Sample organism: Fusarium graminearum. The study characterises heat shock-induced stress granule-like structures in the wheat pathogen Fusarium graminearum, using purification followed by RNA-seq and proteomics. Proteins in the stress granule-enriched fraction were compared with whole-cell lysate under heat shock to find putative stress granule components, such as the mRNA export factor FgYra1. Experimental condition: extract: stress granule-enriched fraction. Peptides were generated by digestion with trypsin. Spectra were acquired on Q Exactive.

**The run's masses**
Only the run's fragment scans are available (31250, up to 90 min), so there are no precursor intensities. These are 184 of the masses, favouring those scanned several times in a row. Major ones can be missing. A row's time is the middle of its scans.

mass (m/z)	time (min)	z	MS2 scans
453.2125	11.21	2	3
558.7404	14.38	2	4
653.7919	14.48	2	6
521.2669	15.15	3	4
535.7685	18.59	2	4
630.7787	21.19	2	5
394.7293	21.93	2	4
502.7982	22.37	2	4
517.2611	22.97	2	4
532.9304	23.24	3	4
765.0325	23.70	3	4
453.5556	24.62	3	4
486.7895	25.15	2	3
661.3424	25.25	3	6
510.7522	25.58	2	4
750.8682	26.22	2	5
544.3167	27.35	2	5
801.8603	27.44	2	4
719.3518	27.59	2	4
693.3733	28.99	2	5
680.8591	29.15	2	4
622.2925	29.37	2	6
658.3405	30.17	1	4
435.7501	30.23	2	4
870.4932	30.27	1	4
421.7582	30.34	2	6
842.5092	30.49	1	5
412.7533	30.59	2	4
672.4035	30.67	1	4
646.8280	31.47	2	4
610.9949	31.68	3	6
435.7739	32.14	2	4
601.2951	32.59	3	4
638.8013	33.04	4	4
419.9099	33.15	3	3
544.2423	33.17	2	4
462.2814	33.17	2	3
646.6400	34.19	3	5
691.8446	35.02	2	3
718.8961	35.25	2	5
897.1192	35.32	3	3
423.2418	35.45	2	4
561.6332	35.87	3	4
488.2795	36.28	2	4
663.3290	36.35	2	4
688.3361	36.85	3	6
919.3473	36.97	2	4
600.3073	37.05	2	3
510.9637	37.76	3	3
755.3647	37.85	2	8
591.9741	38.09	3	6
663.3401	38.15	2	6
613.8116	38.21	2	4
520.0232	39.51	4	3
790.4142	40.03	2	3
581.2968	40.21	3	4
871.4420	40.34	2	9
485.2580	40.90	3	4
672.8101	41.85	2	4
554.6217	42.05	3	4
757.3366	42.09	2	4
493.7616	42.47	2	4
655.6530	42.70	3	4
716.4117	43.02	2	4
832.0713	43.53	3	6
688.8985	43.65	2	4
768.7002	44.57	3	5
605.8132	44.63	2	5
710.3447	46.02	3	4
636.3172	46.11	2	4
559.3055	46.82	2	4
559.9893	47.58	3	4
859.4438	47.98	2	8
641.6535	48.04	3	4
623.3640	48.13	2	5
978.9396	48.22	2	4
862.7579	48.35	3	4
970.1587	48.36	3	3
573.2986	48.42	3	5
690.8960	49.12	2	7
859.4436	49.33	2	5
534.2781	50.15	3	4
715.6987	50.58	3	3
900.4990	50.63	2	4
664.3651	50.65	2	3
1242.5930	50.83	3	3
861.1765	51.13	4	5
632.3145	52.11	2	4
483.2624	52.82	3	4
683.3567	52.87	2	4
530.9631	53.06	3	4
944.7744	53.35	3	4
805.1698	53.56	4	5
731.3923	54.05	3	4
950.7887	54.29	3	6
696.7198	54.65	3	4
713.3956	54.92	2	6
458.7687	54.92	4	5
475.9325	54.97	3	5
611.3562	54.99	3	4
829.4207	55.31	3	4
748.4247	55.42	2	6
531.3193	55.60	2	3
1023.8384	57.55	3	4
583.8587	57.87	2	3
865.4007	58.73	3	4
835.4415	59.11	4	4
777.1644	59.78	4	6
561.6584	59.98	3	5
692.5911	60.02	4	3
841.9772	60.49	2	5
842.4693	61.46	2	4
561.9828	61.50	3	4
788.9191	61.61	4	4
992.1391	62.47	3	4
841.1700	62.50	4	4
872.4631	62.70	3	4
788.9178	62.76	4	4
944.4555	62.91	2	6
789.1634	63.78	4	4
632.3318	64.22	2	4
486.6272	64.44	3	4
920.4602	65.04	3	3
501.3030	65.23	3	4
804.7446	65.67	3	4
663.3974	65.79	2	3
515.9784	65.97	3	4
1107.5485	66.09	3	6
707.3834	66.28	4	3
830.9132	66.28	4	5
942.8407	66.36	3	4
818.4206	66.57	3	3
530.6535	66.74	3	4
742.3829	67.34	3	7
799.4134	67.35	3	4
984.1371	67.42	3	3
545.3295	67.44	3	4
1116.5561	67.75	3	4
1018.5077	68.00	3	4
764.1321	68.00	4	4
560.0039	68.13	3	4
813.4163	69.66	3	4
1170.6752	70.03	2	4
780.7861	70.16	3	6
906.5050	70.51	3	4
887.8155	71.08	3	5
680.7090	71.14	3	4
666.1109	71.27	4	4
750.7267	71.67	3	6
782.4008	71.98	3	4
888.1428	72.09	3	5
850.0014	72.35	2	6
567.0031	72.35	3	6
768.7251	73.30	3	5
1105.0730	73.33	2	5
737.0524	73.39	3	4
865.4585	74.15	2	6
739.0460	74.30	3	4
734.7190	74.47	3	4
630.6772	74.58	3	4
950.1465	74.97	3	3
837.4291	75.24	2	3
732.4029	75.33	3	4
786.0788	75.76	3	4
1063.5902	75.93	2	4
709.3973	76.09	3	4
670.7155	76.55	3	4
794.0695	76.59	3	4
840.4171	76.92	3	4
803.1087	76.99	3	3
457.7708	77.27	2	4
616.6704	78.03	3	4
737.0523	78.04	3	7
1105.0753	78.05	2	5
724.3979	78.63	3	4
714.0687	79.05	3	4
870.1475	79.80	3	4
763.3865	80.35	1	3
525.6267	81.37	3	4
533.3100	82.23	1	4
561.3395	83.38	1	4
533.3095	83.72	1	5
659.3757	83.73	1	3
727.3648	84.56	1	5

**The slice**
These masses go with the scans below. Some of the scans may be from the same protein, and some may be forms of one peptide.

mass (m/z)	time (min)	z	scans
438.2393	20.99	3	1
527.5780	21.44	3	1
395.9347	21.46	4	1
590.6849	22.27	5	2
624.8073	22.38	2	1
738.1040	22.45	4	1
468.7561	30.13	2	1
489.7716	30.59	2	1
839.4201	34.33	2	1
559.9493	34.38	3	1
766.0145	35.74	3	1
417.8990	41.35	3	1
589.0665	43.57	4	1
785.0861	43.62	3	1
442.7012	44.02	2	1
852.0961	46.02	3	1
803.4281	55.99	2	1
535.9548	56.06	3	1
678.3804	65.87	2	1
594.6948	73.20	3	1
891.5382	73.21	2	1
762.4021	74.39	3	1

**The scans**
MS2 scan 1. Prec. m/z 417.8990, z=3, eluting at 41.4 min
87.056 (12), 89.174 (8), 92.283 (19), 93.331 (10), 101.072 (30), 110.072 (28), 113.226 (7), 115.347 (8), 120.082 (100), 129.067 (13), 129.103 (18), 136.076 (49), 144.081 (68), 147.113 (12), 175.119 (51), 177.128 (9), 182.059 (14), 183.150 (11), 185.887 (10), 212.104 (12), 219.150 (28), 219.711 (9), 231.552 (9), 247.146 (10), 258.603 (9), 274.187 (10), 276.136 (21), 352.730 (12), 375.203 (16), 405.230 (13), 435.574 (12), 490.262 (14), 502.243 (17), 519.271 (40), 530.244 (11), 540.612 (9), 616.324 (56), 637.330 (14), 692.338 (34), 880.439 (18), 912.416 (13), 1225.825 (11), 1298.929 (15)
Matches: not identified

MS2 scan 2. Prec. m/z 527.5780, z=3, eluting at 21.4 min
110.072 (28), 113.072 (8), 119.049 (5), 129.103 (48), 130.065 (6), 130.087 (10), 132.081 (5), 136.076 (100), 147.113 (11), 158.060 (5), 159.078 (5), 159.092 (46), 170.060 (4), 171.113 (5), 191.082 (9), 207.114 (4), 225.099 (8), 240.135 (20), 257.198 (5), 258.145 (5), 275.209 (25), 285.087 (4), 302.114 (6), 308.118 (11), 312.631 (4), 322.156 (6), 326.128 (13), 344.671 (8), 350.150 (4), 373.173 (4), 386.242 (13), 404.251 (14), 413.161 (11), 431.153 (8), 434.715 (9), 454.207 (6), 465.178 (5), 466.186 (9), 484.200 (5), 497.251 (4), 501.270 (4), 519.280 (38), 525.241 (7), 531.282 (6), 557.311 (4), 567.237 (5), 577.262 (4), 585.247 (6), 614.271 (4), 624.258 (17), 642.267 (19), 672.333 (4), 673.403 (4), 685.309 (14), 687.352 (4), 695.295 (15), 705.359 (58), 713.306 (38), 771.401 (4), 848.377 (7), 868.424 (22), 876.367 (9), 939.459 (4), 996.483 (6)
Matches:
#1 GMHSATGAYWDEKK (near certain, 99%)
Source protein: Dynein light chain (FUG_LOCUS179067, A0A2H3H326, Gibberella zeae)
Explained peaks:
147.113 y1
275.209 y2
404.251 y3
519.280 y4
705.359 y5
868.424 y6
434.715 y6(2+)
939.459 y7
996.483 y8
326.128 b3
413.161 b4
484.200 b5
585.247 b6
642.267 b7
713.306 b8
876.367 b9
129.103 y1-H2O
130.087 y1-NH3
257.198 y2-H2O
386.242 y3-H2O
501.270 y4-H2O
687.352 y5-H2O
344.671 y5-NH3(2+)
308.118 b3-H2O
466.186 b5-H2O
567.237 b6-H2O
624.258 b7-H2O
312.631 b7-H2O(2+)
695.295 b8-H2O
614.271 a7
685.309 a8
848.377 a9
159.078 internal SA
225.099 internal HS
240.135 internal EK-H2O
258.145 internal EK
302.114 internal WD
322.156 internal YW-CO
350.150 internal YW
373.173 internal DEK
465.178 internal YWD
110.072 H immonium
136.076 Y immonium
159.092 W immonium

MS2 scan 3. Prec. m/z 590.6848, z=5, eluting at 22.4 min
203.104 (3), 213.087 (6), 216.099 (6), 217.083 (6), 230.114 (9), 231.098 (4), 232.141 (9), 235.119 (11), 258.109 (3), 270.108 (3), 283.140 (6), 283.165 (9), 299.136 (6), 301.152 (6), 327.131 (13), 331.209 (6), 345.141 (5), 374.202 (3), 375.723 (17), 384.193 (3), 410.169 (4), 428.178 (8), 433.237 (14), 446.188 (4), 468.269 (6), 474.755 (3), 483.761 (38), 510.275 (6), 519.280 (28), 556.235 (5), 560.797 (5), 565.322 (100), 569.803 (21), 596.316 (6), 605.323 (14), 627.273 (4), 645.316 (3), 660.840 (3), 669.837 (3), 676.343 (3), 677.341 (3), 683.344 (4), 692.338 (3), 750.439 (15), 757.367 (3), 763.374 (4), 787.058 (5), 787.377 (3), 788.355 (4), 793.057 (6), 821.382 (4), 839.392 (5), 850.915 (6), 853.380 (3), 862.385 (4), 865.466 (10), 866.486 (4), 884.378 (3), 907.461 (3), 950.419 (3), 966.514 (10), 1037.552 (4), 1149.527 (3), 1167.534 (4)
Matches:
#1 GGTETQAQEPHISTSSEATATDGKPHVGR (near certain, 99%)
Source protein: Dynein light chain (FUG_LOCUS179067, A0A2H3H326, Gibberella zeae)
Explained peaks:
232.141 y2
331.209 y3
468.269 y4
565.322 y5
283.165 y5(2+)
750.439 y7
375.723 y7(2+)
865.466 y8
433.237 y8(2+)
966.514 y9
483.761 y9(2+)
1037.552 y10
519.280 y10(2+)
569.803 y11(2+)
605.323 y12(2+)
669.837 y13(2+)
850.915 y17(2+)
907.461 y18(2+)
683.344 y20(3+)
216.099 b3
345.141 b4
446.188 b5
474.755 y9-H2O(2+)
510.275 y10-H2O(2+)
560.797 y11-H2O(2+)
596.316 y12-H2O(2+)
660.840 y13-H2O(2+)
327.131 b4-H2O
428.178 b5-H2O
556.235 b6-H2O
627.273 b7-H2O
884.378 b9-H2O
203.104 internal TE-CO
213.087 internal TE-H2O
217.083 internal SE
230.114 internal TQ
231.098 internal TE
235.119 internal PH
258.109 internal QE
283.140 internal TQA-H2O
301.152 internal TQA

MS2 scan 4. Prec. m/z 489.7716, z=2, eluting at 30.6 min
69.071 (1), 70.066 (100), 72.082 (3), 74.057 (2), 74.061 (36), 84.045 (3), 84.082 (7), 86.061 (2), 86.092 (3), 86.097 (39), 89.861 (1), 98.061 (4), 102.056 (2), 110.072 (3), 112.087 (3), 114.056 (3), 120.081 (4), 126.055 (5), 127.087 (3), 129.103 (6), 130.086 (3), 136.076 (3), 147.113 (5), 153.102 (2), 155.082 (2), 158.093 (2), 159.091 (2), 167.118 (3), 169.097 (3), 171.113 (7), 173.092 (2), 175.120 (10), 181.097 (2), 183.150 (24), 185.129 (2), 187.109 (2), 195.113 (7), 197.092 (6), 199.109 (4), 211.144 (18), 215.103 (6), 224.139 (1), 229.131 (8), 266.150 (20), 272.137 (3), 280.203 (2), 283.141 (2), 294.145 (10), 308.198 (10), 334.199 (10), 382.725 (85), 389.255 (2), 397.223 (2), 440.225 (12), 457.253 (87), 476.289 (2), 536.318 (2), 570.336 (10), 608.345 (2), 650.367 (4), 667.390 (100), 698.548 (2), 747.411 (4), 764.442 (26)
Matches:
#1 [Acetyl]-ATPPIPANR (near certain, 99%)
Source protein: Dynein light chain (FUG_LOCUS179067, A0A2H3H326, Gibberella zeae)
Explained peaks:
175.120 y1
457.253 y4
229.131 y4(2+)
570.336 y5
667.390 y6
334.199 y6(2+)
764.442 y7
382.725 y7(2+)
114.056 b1
215.103 b2
158.093 y1-NH3
272.137 y2-NH3
440.225 y4-NH3
650.367 y6-NH3
747.411 y7-NH3
197.092 b2-H2O
294.145 b3-H2O
86.061 a1
187.109 a2
167.118 internal PP-CO
169.097 internal PA
171.113 internal TP-CO
181.097 internal TP-H2O
183.150 internal PI-CO
195.113 internal PP
199.109 internal TP
211.144 internal PI
283.141 internal PAN
308.198 internal PPI
476.289 internal PPIPA
70.066 P immonium
74.061 T immonium
86.097 L/I immonium
112.087 R-NH3 immonium

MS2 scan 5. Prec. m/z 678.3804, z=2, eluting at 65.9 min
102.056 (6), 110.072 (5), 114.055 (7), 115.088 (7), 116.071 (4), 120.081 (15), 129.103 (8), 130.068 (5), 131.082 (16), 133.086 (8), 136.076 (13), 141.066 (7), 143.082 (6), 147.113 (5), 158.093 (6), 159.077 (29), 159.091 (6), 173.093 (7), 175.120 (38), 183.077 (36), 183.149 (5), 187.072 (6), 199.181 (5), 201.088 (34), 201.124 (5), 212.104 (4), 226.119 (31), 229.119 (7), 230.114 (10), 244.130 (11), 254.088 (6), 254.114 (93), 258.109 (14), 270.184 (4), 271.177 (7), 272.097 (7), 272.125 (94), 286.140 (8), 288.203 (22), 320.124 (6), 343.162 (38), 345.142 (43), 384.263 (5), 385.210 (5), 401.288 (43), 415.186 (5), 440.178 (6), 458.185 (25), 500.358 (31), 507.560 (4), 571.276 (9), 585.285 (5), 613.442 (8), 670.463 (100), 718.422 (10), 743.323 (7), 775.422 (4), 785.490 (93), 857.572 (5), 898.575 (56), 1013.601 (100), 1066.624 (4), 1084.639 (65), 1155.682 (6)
Matches:
#1 [Acetyl]-ASAADLDGLVLLR (near certain, 99%)
Source protein: Cell division control protein 73 C-terminal domain-containing protein (FUG_LOCUS356213, A0A2H3FL79, Gibberella zeae)
Explained peaks:
175.120 y1
288.203 y2
401.288 y3
500.358 y4
613.442 y5
670.463 y6
785.490 y7
898.575 y8
1013.601 y9
1084.639 y10
1155.682 y11
114.055 b1
201.088 b2
272.125 b3
343.162 b4
458.185 b5
571.276 b6
743.323 b8
158.093 y1-NH3
271.177 y2-NH3
384.263 y3-NH3
1066.624 y10-H2O
183.077 b2-H2O
254.114 b3-H2O
440.178 b5-H2O
173.093 a2
244.130 a3
115.088 internal AA-CO
131.082 internal SA-CO
141.066 internal SA-H2O
143.082 internal AA
159.077 internal SA
187.072 internal AD
201.124 internal DL-CO
212.104 internal SAA-H2O
229.119 internal DL
230.114 internal SAA
258.109 internal AAD
270.184 internal GLV
286.140 internal LDG
345.142 internal SAAD
385.210 internal DGLV
415.186 internal ADLD

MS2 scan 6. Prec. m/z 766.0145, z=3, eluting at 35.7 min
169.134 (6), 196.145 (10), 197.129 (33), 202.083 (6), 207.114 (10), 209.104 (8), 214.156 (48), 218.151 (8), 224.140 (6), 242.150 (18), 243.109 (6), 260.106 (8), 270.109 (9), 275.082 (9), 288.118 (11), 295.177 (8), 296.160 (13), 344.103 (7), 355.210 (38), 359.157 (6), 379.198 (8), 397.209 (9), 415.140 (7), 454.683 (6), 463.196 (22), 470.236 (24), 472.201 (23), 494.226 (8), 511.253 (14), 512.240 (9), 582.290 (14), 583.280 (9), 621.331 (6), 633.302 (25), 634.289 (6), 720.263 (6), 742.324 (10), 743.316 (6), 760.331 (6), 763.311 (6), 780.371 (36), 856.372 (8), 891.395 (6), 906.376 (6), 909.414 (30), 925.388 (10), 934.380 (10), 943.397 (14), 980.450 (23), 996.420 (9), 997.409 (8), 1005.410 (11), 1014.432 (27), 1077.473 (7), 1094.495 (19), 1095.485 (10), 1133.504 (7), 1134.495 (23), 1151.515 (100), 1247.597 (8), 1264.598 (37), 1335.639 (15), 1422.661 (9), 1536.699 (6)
Matches:
#1 QIATDAC[Carbamidomethyl]NSAIGNAEFYDHAK (near certain, 99%)
Source protein: Dynein light chain (FUG_LOCUS179067, A0A2H3H326, Gibberella zeae)
Explained peaks:
218.151 y2
355.210 y3
470.236 y4
633.302 y5
780.371 y6
909.414 y7
980.450 y8
1094.495 y9
1151.515 y10
1264.598 y11
1335.639 y12
1422.661 y13
1536.699 y14
242.150 b2
760.331 b7
891.395 y7-H2O
1077.473 y9-NH3
1133.504 y10-H2O
1134.495 y10-NH3
224.140 b2-H2O
295.177 b3-H2O
296.160 b3-NH3
397.209 b4-NH3
511.253 b5-H2O
512.240 b5-NH3
582.290 b6-H2O
583.280 b6-NH3
742.324 b7-H2O
856.372 b8-H2O
943.397 b9-H2O
1014.432 b10-H2O
214.156 a2
202.083 internal NS
209.104 internal HA
243.109 internal GNA
270.109 internal ATD-H2O
275.082 internal C[Carbamidomethyl]N
288.118 internal ATD
359.157 internal ATDA

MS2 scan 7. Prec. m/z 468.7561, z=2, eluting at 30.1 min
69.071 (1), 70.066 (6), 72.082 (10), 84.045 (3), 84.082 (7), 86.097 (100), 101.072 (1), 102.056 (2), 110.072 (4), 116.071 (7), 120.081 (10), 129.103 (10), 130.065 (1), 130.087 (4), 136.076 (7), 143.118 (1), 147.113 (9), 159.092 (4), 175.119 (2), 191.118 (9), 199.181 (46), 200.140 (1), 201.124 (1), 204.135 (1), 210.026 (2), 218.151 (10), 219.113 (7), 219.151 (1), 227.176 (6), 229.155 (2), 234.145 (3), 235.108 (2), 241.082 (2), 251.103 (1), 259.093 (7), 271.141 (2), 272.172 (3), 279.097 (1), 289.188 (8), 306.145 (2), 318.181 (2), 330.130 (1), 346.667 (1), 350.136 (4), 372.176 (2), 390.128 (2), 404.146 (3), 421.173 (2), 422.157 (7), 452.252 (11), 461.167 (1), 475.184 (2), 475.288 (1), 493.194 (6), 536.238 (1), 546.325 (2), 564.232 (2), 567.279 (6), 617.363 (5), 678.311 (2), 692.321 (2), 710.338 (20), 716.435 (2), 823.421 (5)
Matches:
#1 LIFTADEK (likely, 65%)
Source protein: Calcium channel YVC1-like C-terminal transmembrane domain-containing protein (FUG_LOCUS337073, A0A2H3HAS7, Gibberella zeae), if the peptide is right
Explained peaks:
147.113 y1
710.338 y6
823.421 y7
227.176 b2
475.288 b4
546.325 b5
129.103 y1-H2O
130.087 y1-NH3
692.321 y6-H2O
346.667 y6-H2O(2+)
199.181 a2
84.045 E-H2O immonium
84.082 K-NH3 immonium
86.097 L/I immonium
102.056 E immonium
120.081 F immonium

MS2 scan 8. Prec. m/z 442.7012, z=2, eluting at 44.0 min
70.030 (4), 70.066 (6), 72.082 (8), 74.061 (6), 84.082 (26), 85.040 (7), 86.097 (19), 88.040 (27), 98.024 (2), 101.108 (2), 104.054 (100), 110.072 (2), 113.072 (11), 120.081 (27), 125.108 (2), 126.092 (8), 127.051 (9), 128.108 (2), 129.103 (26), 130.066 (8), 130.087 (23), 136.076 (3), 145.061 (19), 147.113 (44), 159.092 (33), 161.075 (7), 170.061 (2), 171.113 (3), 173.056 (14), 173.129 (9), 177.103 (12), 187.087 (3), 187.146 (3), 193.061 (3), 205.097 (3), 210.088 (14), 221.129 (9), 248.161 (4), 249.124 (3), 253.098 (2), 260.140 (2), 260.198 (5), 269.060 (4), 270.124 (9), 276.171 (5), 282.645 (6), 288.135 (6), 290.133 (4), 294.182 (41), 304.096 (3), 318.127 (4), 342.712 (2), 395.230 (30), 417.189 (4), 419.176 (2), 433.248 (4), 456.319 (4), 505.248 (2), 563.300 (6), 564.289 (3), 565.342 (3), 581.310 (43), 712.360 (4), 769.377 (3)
Matches:
#1 DGMWTFK (near certain, 99%)
Source protein: Dynein light chain (FUG_LOCUS179067, A0A2H3H326, Gibberella zeae)
Explained peaks:
147.113 y1
294.182 y2
395.230 y3
581.310 y4
769.377 y6
173.056 b2
304.096 b3
129.103 y1-H2O
130.087 y1-NH3
276.171 y2-H2O
563.300 y4-H2O
282.645 y4-NH3(2+)
88.040 a1
145.061 a2
221.129 internal TF-CO
249.124 internal TF
260.140 internal WT-CO
270.124 internal WT-H2O
288.135 internal WT
290.133 internal MW-CO
318.127 internal MW
419.176 internal MWT
74.061 T immonium
84.082 K-NH3 immonium
101.108 K immonium
104.054 M immonium
120.081 F immonium
159.092 W immonium

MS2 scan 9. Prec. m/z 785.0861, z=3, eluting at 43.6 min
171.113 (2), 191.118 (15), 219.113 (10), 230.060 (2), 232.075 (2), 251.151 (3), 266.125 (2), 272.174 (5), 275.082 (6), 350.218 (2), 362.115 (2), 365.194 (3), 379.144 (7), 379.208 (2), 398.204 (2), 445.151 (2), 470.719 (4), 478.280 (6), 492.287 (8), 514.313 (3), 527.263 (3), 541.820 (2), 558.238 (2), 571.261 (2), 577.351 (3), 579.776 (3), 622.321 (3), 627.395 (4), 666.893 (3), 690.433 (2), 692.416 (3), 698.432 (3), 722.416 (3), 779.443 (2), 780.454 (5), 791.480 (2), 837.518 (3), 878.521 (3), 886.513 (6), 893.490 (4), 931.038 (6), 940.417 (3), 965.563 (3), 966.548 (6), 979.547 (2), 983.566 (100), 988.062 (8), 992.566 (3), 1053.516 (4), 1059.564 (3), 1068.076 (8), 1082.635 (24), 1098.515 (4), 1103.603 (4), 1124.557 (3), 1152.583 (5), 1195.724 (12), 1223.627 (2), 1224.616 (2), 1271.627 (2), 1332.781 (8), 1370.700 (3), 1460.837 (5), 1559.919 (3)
Matches:
#1 FAC[Carbamidomethyl]NSTIVQHLVPTSALNKPR (near certain, 99%)
Source protein: Dynein light chain (FUG_LOCUS179067, A0A2H3H326, Gibberella zeae)
Explained peaks:
272.174 y2
514.313 y4
627.395 y5
698.432 y6
886.513 y8
983.566 y9
492.287 y9(2+)
1082.635 y10
541.820 y10(2+)
1195.724 y11
1332.781 y12
666.893 y12(2+)
1460.837 y13
1559.919 y14
780.454 y14(2+)
931.038 y17(2+)
988.062 y18(2+)
1068.076 y19(2+)
1103.603 y20(2+)
219.113 b2
379.144 b3
579.776 b10(2+)
1271.627 b11
1370.700 b12
965.563 y9-H2O
966.548 y9-NH3
722.416 y13-NH3(2+)
878.521 y16-H2O(2+)
979.547 y18-NH3(2+)
1059.564 y19-NH3(2+)
571.261 b10-NH3(2+)
191.118 a2
232.075 internal AC[Carbamidomethyl]
251.151 internal HL
266.125 internal QH
275.082 internal C[Carbamidomethyl]N
350.218 internal HLV
362.115 internal C[Carbamidomethyl]NS
365.194 internal VQH
379.208 internal QHL
478.280 internal IVQH

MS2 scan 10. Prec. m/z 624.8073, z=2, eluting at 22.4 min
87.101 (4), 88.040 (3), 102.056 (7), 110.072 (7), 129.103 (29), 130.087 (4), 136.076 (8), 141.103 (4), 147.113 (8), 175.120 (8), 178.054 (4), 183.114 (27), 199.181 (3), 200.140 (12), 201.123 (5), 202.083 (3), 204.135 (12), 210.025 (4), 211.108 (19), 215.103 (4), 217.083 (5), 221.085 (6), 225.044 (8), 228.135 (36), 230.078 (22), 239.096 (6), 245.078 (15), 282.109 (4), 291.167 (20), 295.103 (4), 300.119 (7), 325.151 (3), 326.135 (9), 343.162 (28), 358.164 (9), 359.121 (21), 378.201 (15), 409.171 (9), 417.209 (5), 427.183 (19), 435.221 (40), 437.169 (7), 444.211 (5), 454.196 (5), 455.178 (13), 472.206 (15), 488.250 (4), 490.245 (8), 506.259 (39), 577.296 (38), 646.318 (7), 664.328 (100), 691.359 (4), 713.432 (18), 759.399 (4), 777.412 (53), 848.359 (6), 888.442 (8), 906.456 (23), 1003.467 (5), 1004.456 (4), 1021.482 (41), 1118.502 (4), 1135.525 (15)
Matches:
#1 LNDELSAAGSSGK (near certain, 99%)
Source protein: Cell division control protein 73 C-terminal domain-containing protein (FUG_LOCUS356213, A0A2H3FL79, Gibberella zeae)
Explained peaks:
147.113 y1
204.135 y2
291.167 y3
378.201 y4
435.221 y5
506.259 y6
577.296 y7
664.328 y8
777.412 y9
906.456 y10
1021.482 y11
1135.525 y12
228.135 b2
343.162 b3
472.206 b4
129.103 y1-H2O
130.087 y1-NH3
417.209 y5-H2O
488.250 y6-H2O
646.318 y8-H2O
759.399 y9-H2O
888.442 y10-H2O
1003.467 y11-H2O
1004.456 y11-NH3
1118.502 y12-NH3
211.108 b2-NH3
325.151 b3-H2O
326.135 b3-NH3
454.196 b4-H2O
455.178 b4-NH3
200.140 a2
444.211 a4
183.114 internal LS-H2O
201.123 internal LS
202.083 internal ND-CO
217.083 internal DE-CO
230.078 internal ND
245.078 internal DE
358.164 internal DEL
359.121 internal NDE
88.040 D immonium
102.056 E immonium

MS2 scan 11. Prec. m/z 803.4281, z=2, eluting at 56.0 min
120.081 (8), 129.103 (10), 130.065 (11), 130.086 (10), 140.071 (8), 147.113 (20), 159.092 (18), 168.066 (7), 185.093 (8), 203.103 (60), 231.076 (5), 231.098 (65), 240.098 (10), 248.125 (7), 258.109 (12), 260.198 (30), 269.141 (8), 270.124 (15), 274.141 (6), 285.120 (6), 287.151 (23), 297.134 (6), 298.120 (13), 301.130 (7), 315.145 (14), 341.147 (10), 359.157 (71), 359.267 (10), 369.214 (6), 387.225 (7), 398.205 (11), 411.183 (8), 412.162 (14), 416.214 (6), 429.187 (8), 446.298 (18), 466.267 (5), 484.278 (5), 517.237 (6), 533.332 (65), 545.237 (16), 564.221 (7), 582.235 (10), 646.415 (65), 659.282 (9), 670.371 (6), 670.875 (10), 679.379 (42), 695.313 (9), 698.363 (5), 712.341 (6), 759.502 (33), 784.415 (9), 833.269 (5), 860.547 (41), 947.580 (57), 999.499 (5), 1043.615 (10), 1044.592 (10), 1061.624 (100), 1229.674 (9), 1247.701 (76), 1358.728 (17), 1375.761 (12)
Matches:
#1 TEQWNSTIISSVLK (near certain, 99%)
Source protein: Dynein light chain (FUG_LOCUS179067, A0A2H3H326, Gibberella zeae)
Explained peaks:
147.113 y1
260.198 y2
359.267 y3
446.298 y4
533.332 y5
646.415 y6
759.502 y7
860.547 y8
947.580 y9
1061.624 y10
1247.701 y11
1375.761 y12
231.098 b2
359.157 b3
545.237 b4
659.282 b5
129.103 y1-H2O
130.086 y1-NH3
1043.615 y10-H2O
1044.592 y10-NH3
1358.728 y12-NH3
679.379 y12-H2O(2+)
341.147 b3-H2O
203.103 a2
240.098 internal EQ-H2O
258.109 internal EQ
274.141 internal SSV
287.151 internal QW-CO
301.130 internal WN
315.145 internal QW
387.225 internal ISSV
416.214 internal NSTI
429.187 internal QWN
159.092 W immonium

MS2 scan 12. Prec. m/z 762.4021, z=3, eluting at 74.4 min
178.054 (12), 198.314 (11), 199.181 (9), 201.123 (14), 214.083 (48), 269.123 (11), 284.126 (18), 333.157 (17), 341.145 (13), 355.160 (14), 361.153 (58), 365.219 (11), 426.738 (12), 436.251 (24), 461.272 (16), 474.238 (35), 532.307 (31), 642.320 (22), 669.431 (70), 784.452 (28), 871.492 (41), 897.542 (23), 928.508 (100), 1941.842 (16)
Matches: unassigned

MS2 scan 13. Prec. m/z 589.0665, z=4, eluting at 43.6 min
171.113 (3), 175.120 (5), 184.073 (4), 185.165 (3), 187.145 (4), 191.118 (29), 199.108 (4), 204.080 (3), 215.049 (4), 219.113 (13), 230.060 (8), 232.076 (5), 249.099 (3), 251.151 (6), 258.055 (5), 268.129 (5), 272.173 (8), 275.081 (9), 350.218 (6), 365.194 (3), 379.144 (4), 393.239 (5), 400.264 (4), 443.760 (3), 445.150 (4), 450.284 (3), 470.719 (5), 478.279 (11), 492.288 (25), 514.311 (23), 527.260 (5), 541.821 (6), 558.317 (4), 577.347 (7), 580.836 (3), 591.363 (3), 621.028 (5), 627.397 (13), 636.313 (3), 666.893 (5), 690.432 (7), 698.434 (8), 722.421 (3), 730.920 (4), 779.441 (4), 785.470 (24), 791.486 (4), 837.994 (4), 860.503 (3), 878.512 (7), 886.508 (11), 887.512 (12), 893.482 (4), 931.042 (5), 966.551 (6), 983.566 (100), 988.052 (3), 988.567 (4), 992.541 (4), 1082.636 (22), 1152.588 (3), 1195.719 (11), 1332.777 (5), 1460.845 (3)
Same neutral mass as scan 9, in a different charge state and at about the same time. Shared peaks include scan 9's y10, y10(2+), y11, y12, y12(2+), y13, y17(2+) and y18(2+).
Matches:
#1 FAC[Carbamidomethyl]NSTIVQHLVPTSALNKPR (near certain, 99%)
Source protein: Dynein light chain (FUG_LOCUS179067, A0A2H3H326, Gibberella zeae)
Explained peaks:
175.120 y1
272.173 y2
400.264 y3
514.311 y4
627.397 y5
698.434 y6
785.470 y7
393.239 y7(2+)
886.508 y8
443.760 y8(2+)
983.566 y9
492.288 y9(2+)
1082.636 y10
541.821 y10(2+)
1195.719 y11
1332.777 y12
666.893 y12(2+)
1460.845 y13
730.920 y13(2+)
931.042 y17(2+)
621.028 y17(3+)
988.052 y18(2+)
219.113 b2
379.144 b3
636.313 b11(2+)
878.512 y16-H2O(2+)
191.118 a2
171.113 internal PT-CO
199.108 internal PT
204.080 internal AC[Carbamidomethyl]-CO
232.076 internal AC[Carbamidomethyl]
251.151 internal HL
275.081 internal C[Carbamidomethyl]N
350.218 internal HLV
365.194 internal VQH
478.279 internal IVQH
887.512 y8+i

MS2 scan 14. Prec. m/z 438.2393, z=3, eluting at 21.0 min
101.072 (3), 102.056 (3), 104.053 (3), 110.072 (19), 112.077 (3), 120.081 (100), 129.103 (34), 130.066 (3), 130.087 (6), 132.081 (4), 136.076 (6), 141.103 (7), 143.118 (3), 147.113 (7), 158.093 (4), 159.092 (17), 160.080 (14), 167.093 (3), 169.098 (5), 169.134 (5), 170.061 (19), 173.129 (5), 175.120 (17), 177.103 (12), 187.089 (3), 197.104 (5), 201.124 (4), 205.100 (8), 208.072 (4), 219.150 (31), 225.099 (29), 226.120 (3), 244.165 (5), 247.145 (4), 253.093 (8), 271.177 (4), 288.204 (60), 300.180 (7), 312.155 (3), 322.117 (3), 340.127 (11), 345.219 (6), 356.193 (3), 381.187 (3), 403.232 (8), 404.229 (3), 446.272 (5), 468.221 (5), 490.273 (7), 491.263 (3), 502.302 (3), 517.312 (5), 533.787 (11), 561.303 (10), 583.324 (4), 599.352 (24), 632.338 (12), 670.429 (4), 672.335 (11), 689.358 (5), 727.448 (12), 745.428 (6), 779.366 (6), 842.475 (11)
Matches:
#1 FVSHDKPVDLR (near certain, 99%)
Source protein: Cell division control protein 73 C-terminal domain-containing protein (FUG_LOCUS356213, A0A2H3FL79, Gibberella zeae)
Explained peaks:
175.120 y1
288.204 y2
403.232 y3
502.302 y4
599.352 y5
300.180 y5(2+)
727.448 y6
842.475 y7
490.273 y8(2+)
533.787 y9(2+)
356.193 y9(3+)
583.324 y10(2+)
247.145 b2
158.093 y1-NH3
271.177 y2-NH3
219.150 a2
197.104 internal SH-CO
225.099 internal SH
253.093 internal HD
312.155 internal PVD
322.117 internal SHD-H2O
340.127 internal SHD
381.187 internal HDK
468.221 internal SHDK
110.072 H immonium
120.081 F immonium

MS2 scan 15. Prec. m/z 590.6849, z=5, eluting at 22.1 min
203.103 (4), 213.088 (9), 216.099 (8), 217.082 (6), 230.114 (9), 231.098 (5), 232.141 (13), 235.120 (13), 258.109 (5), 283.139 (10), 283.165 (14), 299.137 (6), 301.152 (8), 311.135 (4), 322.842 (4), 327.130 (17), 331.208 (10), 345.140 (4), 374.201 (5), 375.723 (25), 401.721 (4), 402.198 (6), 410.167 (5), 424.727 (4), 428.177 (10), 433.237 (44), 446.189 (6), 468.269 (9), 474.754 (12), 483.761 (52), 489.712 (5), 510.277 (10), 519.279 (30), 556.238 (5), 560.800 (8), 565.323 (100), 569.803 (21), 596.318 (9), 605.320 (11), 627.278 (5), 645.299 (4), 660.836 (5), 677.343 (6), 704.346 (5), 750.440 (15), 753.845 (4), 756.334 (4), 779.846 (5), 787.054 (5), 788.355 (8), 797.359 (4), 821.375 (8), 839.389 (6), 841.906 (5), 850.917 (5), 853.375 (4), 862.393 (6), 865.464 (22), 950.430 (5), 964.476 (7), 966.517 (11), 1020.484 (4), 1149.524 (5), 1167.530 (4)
The same precursor as scan 3 and at about the same time. The peaks in common include that scan's y8, y8(2+), y9, y9(2+), y10(2+), y11(2+), y12(2+) and y17(2+).
Matches:
#1 GGTETQAQEPHISTSSEATATDGKPHVGR (near certain, 99%)
Source protein: Dynein light chain (FUG_LOCUS179067, A0A2H3H326, Gibberella zeae)
Explained peaks:
232.141 y2
331.208 y3
468.269 y4
565.323 y5
283.165 y5(2+)
750.440 y7
375.723 y7(2+)
865.464 y8
433.237 y8(2+)
966.517 y9
483.761 y9(2+)
322.842 y9(3+)
519.279 y10(2+)
569.803 y11(2+)
605.320 y12(2+)
850.917 y17(2+)
216.099 b3
345.140 b4
446.189 b5
424.727 y8-NH3(2+)
474.754 y9-H2O(2+)
510.277 y10-H2O(2+)
560.800 y11-H2O(2+)
596.318 y12-H2O(2+)
660.836 y13-H2O(2+)
841.906 y17-H2O(2+)
327.130 b4-H2O
428.177 b5-H2O
556.238 b6-H2O
627.278 b7-H2O
753.845 b15-H2O(2+)
797.359 b16-H2O(2+)
203.103 internal TE-CO
213.088 internal TE-H2O
217.082 internal SE
230.114 internal TQ
231.098 internal TE
235.120 internal PH
258.109 internal QE
283.139 internal TQA-H2O
301.152 internal TQA
402.198 internal TDGK

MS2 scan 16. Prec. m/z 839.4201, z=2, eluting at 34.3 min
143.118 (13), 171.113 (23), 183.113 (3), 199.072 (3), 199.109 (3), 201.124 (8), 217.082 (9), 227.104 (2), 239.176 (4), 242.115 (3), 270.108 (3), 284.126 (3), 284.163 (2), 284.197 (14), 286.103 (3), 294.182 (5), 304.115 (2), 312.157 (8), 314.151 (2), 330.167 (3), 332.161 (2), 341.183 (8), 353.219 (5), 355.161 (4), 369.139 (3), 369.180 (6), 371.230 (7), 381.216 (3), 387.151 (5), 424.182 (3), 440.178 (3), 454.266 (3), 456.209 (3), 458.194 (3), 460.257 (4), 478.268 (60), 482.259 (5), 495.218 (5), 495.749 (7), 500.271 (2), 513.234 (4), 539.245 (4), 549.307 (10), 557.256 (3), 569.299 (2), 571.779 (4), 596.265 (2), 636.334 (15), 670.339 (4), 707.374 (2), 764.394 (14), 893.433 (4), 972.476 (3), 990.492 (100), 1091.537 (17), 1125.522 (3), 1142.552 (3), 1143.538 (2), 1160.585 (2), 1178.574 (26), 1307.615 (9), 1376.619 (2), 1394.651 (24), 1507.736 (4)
Matches:
#1 AVISESTPEGASAPSFK (near certain, 99%)
Source protein: Dynein light chain (FUG_LOCUS179067, A0A2H3H326, Gibberella zeae)
Explained peaks:
294.182 y2
381.216 y3
478.268 y4
549.307 y5
636.334 y6
707.374 y7
764.394 y8
893.433 y9
990.492 y10
495.749 y10(2+)
1091.537 y11
1178.574 y12
1307.615 y13
1394.651 y14
1507.736 y15
171.113 b2
284.197 b3
371.230 b4
500.271 b5
460.257 y4-H2O
972.476 y10-H2O
353.219 b4-H2O
482.259 b5-H2O
569.299 b6-H2O
670.339 b7-H2O
143.118 a2
183.113 internal IS-H2O
199.072 internal SE-H2O
199.109 internal TP
201.124 internal IS
217.082 internal SE
227.104 internal PE
284.126 internal PEG
286.103 internal SES-H2O
304.115 internal SES
312.157 internal ISE-H2O
314.151 internal PSF-H2O
330.167 internal ISE
332.161 internal PSF
355.161 internal PEGA
513.234 internal PEGASA

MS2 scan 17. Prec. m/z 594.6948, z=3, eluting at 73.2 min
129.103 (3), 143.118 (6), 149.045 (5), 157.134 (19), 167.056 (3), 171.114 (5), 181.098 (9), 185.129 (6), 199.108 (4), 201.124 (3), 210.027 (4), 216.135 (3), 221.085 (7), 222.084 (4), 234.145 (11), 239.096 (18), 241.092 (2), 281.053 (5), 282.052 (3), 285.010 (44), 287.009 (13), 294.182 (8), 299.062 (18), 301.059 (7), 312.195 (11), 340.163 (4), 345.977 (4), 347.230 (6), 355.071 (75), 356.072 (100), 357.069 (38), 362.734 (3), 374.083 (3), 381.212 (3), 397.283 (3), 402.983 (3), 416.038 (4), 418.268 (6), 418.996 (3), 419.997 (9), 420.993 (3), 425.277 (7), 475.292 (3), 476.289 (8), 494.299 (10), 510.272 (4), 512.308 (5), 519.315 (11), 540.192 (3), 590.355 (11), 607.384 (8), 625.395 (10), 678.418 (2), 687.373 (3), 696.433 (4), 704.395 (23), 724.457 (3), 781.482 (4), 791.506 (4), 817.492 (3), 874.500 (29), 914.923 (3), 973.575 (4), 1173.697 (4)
Matches:
#1 ALPTLLSLVGLNATAISK (near certain, 99%)
Source protein: Fatty acid hydroxylase domain-containing protein (FUG_LOCUS477624, A0A2H3HGS1, Gibberella zeae)
Explained peaks:
234.145 y2
347.230 y3
418.268 y4
519.315 y5
590.355 y6
704.395 y7
817.492 y8
874.500 y9
973.575 y10
1173.697 y12
185.129 b2
696.433 b7
129.103 y1-H2O
216.135 y2-H2O
201.124 y4-NH3(2+)
687.373 y7-NH3
678.418 b7-H2O
791.506 b8-H2O
157.134 a2
294.182 internal LPT-H2O
312.195 internal LPT
425.277 internal LPTL
512.308 internal PTLLS
625.395 internal PTLLSL

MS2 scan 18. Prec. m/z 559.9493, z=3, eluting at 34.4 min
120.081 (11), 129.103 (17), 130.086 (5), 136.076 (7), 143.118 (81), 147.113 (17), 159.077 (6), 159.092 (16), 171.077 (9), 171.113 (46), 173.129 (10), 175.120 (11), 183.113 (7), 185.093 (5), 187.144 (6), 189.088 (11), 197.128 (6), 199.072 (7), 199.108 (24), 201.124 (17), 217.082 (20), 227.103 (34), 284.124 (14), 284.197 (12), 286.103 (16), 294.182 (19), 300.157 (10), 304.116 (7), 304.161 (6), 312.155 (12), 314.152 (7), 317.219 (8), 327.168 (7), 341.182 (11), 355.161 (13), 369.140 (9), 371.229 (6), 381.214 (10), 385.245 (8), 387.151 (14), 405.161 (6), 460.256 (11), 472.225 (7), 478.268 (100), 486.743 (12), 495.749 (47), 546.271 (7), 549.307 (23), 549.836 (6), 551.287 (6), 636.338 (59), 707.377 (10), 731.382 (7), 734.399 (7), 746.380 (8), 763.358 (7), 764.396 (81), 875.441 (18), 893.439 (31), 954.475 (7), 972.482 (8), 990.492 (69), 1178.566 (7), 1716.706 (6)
Same neutral mass as scan 16, in a different charge state and at about the same time. Recurring here: that scan's y5, y6, y7, y8, y9, y10, y10(2+) and y12.
Matches:
#1 AVISESTPEGASAPSFK (near certain, 99%)
Source protein: Dynein light chain (FUG_LOCUS179067, A0A2H3H326, Gibberella zeae)
Explained peaks:
147.113 y1
294.182 y2
381.214 y3
478.268 y4
549.307 y5
636.338 y6
707.377 y7
764.396 y8
893.439 y9
990.492 y10
495.749 y10(2+)
546.271 y11(2+)
1178.566 y12
171.113 b2
284.197 b3
371.229 b4
129.103 y1-H2O
130.086 y1-NH3
460.256 y4-H2O
746.380 y8-H2O
972.482 y10-H2O
486.743 y10-H2O(2+)
143.118 a2
159.077 internal AS
171.077 internal ST-H2O
173.129 internal IS-CO
183.113 internal IS-H2O
185.093 internal PS
189.088 internal ST
199.072 internal SE-H2O
199.108 internal TP
201.124 internal IS
217.082 internal SE
227.103 internal PE
284.124 internal PEG
286.103 internal SES-H2O
304.116 internal SES
327.168 internal ASAP
355.161 internal PEGA
405.161 internal SEST
120.081 F immonium

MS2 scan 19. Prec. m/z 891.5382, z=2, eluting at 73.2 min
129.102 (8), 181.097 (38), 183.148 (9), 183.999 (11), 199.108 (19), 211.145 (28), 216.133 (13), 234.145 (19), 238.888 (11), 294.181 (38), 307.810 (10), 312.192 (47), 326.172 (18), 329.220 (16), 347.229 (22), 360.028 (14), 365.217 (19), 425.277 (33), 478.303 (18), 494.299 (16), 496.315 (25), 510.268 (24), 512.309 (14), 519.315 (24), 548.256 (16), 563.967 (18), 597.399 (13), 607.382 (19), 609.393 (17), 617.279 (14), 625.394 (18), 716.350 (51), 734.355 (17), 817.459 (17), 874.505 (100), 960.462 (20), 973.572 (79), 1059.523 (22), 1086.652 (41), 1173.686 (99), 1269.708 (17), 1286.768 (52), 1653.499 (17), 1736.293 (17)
The same neutral mass as scan 17, at another charge and at about the same time. The peaks in common include that scan's y2, y3, y5, y9, y10 and y12.
Matches:
#1 ALPTLLSLVGLNATAISK (very likely, 90%)
Source protein: Fatty acid hydroxylase domain-containing protein (FUG_LOCUS477624, A0A2H3HGS1, Gibberella zeae)
Explained peaks:
234.145 y2
347.229 y3
519.315 y5
874.505 y9
973.572 y10
1086.652 y11
1173.686 y12
1286.768 y13
496.315 b5
609.393 b6
129.102 y1-H2O
216.133 y2-H2O
329.220 y3-H2O
365.217 b4-H2O
478.303 b5-H2O
181.097 internal PT-H2O
183.148 internal LP-CO
199.108 internal PT
211.145 internal LP
294.181 internal LPT-H2O
312.192 internal LPT
425.277 internal LPTL
512.309 internal PTLLS
625.394 internal PTLLSL

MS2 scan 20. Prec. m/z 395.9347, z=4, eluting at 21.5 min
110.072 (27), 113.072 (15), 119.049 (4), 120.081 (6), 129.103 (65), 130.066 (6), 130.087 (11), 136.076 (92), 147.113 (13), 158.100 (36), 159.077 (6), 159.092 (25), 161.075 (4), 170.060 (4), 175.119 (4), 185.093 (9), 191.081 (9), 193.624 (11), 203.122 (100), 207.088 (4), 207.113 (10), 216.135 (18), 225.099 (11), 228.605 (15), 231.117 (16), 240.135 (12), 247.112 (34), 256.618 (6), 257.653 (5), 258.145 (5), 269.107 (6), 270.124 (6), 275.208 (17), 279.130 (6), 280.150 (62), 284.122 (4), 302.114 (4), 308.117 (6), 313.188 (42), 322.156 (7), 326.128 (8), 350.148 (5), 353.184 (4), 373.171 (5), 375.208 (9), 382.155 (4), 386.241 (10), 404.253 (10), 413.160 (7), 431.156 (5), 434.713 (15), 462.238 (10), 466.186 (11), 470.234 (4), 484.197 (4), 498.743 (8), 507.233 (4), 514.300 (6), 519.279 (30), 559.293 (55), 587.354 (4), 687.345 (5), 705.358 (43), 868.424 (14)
Same neutral mass as scan 2, in a different charge state and at about the same time. Shared peaks include scan 2's b5, y1, y2, y3, y4, y5, y6 and y6(2+).
Matches:
#1 GMHSATGAYWDEKK (near certain, 99%)
Source protein: Dynein light chain (FUG_LOCUS179067, A0A2H3H326, Gibberella zeae)
Explained peaks:
147.113 y1
275.208 y2
404.253 y3
519.279 y4
705.358 y5
353.184 y5(2+)
868.424 y6
434.713 y6(2+)
470.234 y7(2+)
498.743 y8(2+)
326.128 b3
413.160 b4
484.197 b5
129.103 y1-H2O
130.087 y1-NH3
386.241 y3-H2O
193.624 y3-H2O(2+)
687.345 y5-H2O
308.117 b3-H2O
466.186 b5-H2O
284.122 b6-H2O(2+)
161.075 a2
373.171 internal DEK
431.156 internal WDE
110.072 H immonium
136.076 Y immonium
159.092 W immonium

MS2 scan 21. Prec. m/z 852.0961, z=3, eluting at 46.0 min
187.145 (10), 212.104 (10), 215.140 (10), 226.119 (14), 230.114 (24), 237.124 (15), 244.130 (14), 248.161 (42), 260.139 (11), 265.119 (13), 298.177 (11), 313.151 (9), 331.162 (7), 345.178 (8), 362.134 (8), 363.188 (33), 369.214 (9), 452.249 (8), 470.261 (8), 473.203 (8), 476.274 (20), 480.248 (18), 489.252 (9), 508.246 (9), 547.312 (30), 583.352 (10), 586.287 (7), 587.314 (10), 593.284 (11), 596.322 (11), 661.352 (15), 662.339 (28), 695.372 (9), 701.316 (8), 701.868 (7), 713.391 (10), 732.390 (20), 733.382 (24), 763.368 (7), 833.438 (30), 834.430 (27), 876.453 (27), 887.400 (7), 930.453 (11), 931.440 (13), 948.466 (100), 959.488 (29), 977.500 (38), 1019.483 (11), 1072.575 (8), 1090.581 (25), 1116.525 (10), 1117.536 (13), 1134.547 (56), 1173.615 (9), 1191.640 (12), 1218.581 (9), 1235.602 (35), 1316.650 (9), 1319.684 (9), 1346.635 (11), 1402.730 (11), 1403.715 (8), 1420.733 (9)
Matches: no peptide assigned

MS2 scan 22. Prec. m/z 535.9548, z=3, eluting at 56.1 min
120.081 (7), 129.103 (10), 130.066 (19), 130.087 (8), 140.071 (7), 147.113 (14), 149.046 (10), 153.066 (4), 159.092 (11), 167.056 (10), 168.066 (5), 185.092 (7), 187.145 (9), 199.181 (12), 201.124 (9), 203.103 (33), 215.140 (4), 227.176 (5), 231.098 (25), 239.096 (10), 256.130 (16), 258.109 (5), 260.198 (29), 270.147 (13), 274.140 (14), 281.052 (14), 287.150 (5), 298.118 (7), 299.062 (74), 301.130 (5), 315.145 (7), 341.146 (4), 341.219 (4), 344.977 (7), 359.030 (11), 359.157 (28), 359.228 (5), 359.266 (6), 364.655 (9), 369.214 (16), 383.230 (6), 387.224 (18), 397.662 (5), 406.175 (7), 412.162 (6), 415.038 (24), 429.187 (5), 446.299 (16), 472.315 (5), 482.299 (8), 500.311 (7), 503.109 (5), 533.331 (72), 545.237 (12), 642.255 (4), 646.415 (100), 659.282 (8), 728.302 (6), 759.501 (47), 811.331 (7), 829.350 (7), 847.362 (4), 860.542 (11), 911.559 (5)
The same neutral mass as scan 11, in a different charge state and at about the same time. The peaks in common include that scan's y1, y2, y3, y4, y5, y6, y7 and y8.
Matches:
#1 TEQWNSTIISSVLK (near certain, 99%)
Source protein: Dynein light chain (FUG_LOCUS179067, A0A2H3H326, Gibberella zeae)
Explained peaks:
147.113 y1
260.198 y2
359.266 y3
446.299 y4
533.331 y5
646.415 y6
759.501 y7
860.542 y8
231.098 b2
359.157 b3
545.237 b4
659.282 b5
847.362 b7
129.103 y1-H2O
130.087 y1-NH3
215.140 y4-NH3(2+)
341.146 b3-H2O
642.255 b5-NH3
728.302 b6-H2O
829.350 b7-H2O
203.103 a2
199.181 internal II-CO
201.124 internal IS
227.176 internal II
256.130 internal SSV-H2O
258.109 internal EQ
274.140 internal SSV
287.150 internal QW-CO
301.130 internal WN
315.145 internal QW
387.224 internal ISSV
429.187 internal QWN
159.092 W immonium

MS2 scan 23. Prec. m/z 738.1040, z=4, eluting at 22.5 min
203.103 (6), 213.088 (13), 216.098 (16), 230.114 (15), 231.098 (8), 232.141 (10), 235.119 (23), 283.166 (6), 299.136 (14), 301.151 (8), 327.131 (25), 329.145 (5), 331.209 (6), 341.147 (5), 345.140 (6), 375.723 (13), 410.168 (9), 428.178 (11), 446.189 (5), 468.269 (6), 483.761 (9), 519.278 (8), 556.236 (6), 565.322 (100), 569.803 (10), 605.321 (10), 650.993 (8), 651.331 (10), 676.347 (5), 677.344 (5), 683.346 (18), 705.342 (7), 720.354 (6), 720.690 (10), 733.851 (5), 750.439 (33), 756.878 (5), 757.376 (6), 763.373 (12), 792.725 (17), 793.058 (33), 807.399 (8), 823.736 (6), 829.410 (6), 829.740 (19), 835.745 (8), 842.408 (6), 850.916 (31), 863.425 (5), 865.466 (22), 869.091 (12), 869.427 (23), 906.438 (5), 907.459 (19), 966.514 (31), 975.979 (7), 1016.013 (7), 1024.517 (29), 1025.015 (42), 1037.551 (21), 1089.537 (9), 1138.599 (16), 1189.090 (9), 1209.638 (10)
The same neutral mass as scan 3, at another charge and at about the same time. Recurring here: that scan's y9(2+), y10, y10(2+), y11(2+), y12(2+), y17(2+), y18(2+) and y20(3+).
Matches:
#1 GGTETQAQEPHISTSSEATATDGKPHVGR (near certain, 99%)
Source protein: Dynein light chain (FUG_LOCUS179067, A0A2H3H326, Gibberella zeae)
Explained peaks:
232.141 y2
331.209 y3
468.269 y4
565.322 y5
283.166 y5(2+)
750.439 y7
375.723 y7(2+)
865.466 y8
966.514 y9
483.761 y9(2+)
1037.551 y10
519.278 y10(2+)
1138.599 y11
569.803 y11(2+)
1209.638 y12
605.321 y12(2+)
756.878 y15(2+)
807.399 y16(2+)
850.916 y17(2+)
907.459 y18(2+)
975.979 y19(2+)
650.993 y19(3+)
1024.517 y20(2+)
683.346 y20(3+)
792.725 y23(3+)
869.091 y25(3+)
216.098 b3
345.140 b4
446.189 b5
842.408 y17-NH3(2+)
327.131 b4-H2O
428.178 b5-H2O
556.236 b6-H2O
733.851 precursor-NH3(4+)
203.103 internal TE-CO
213.088 internal TE-H2O
230.114 internal TQ
231.098 internal TE
235.119 internal PH
301.151 internal TQA
329.145 internal AQE
651.331 y19(3+)+i
757.376 y15(2+)+i
793.058 y23(3+)+i
869.427 y25(3+)+i
1025.015 y20(2+)+i

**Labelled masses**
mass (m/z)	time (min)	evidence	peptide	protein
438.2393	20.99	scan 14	FVSHDKPVDLR	Cell division control protein 73 C-terminal domain-containing protein (A0A2H3FL79)
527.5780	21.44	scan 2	GMHSATGAYWDEKK	Dynein light chain (A0A2H3H326)
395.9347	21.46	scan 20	GMHSATGAYWDEKK	Dynein light chain (A0A2H3H326)
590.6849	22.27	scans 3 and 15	GGTETQAQEPHISTSSEATATDGKPHVGR	Dynein light chain (A0A2H3H326)
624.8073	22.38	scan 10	LNDELSAAGSSGK	Cell division control protein 73 C-terminal domain-containing protein (A0A2H3FL79)
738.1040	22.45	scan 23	GGTETQAQEPHISTSSEATATDGKPHVGR	Dynein light chain (A0A2H3H326)
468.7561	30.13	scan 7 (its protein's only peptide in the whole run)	LIFTADEK (uncertain)	Calcium channel YVC1-like C-terminal transmembrane domain-containing protein (A0A2H3HAS7), if the peptide is right (rests on one peptide)
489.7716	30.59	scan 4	[Acetyl]-ATPPIPANR	Dynein light chain (A0A2H3H326)
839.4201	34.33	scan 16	AVISESTPEGASAPSFK	Dynein light chain (A0A2H3H326)
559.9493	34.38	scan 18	AVISESTPEGASAPSFK	Dynein light chain (A0A2H3H326)
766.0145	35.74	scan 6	QIATDAC[Carbamidomethyl]NSAIGNAEFYDHAK	Dynein light chain (A0A2H3H326)
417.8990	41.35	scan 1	no label	-
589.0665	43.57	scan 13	FAC[Carbamidomethyl]NSTIVQHLVPTSALNKPR	Dynein light chain (A0A2H3H326)
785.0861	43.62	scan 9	FAC[Carbamidomethyl]NSTIVQHLVPTSALNKPR	Dynein light chain (A0A2H3H326)
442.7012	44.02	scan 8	DGMWTFK	Dynein light chain (A0A2H3H326)
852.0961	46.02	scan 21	no label	-
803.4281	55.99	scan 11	TEQWNSTIISSVLK	Dynein light chain (A0A2H3H326)
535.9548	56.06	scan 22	TEQWNSTIISSVLK	Dynein light chain (A0A2H3H326)
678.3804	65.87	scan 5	[Acetyl]-ASAADLDGLVLLR	Cell division control protein 73 C-terminal domain-containing protein (A0A2H3FL79)
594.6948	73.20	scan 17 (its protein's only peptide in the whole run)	ALPTLLSLVGLNATAISK	Fatty acid hydroxylase domain-containing protein (A0A2H3HGS1) (rests on one peptide)
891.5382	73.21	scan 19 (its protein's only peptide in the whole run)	ALPTLLSLVGLNATAISK	Fatty acid hydroxylase domain-containing protein (A0A2H3HGS1) (rests on one peptide)
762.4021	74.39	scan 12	no label	-

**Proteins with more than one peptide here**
- Scans 2, 3, 4, 6, 8, 9, 11, 13, 15, 16, 18, 20, 22 and 23: 8 peptides of Dynein light chain (FUG_LOCUS179067, A0A2H3H326, Gibberella zeae). These scans cover residues 2-10, 13-114 and 116-136 of its 156 residues.
- Scans 5, 10 and 14: 3 peptides of Cell division control protein 73 C-terminal domain-containing protein (FUG_LOCUS356213, A0A2H3FL79, Gibberella zeae). These scans cover residues 2-14, 61-71 and 94-106 of its 410 residues.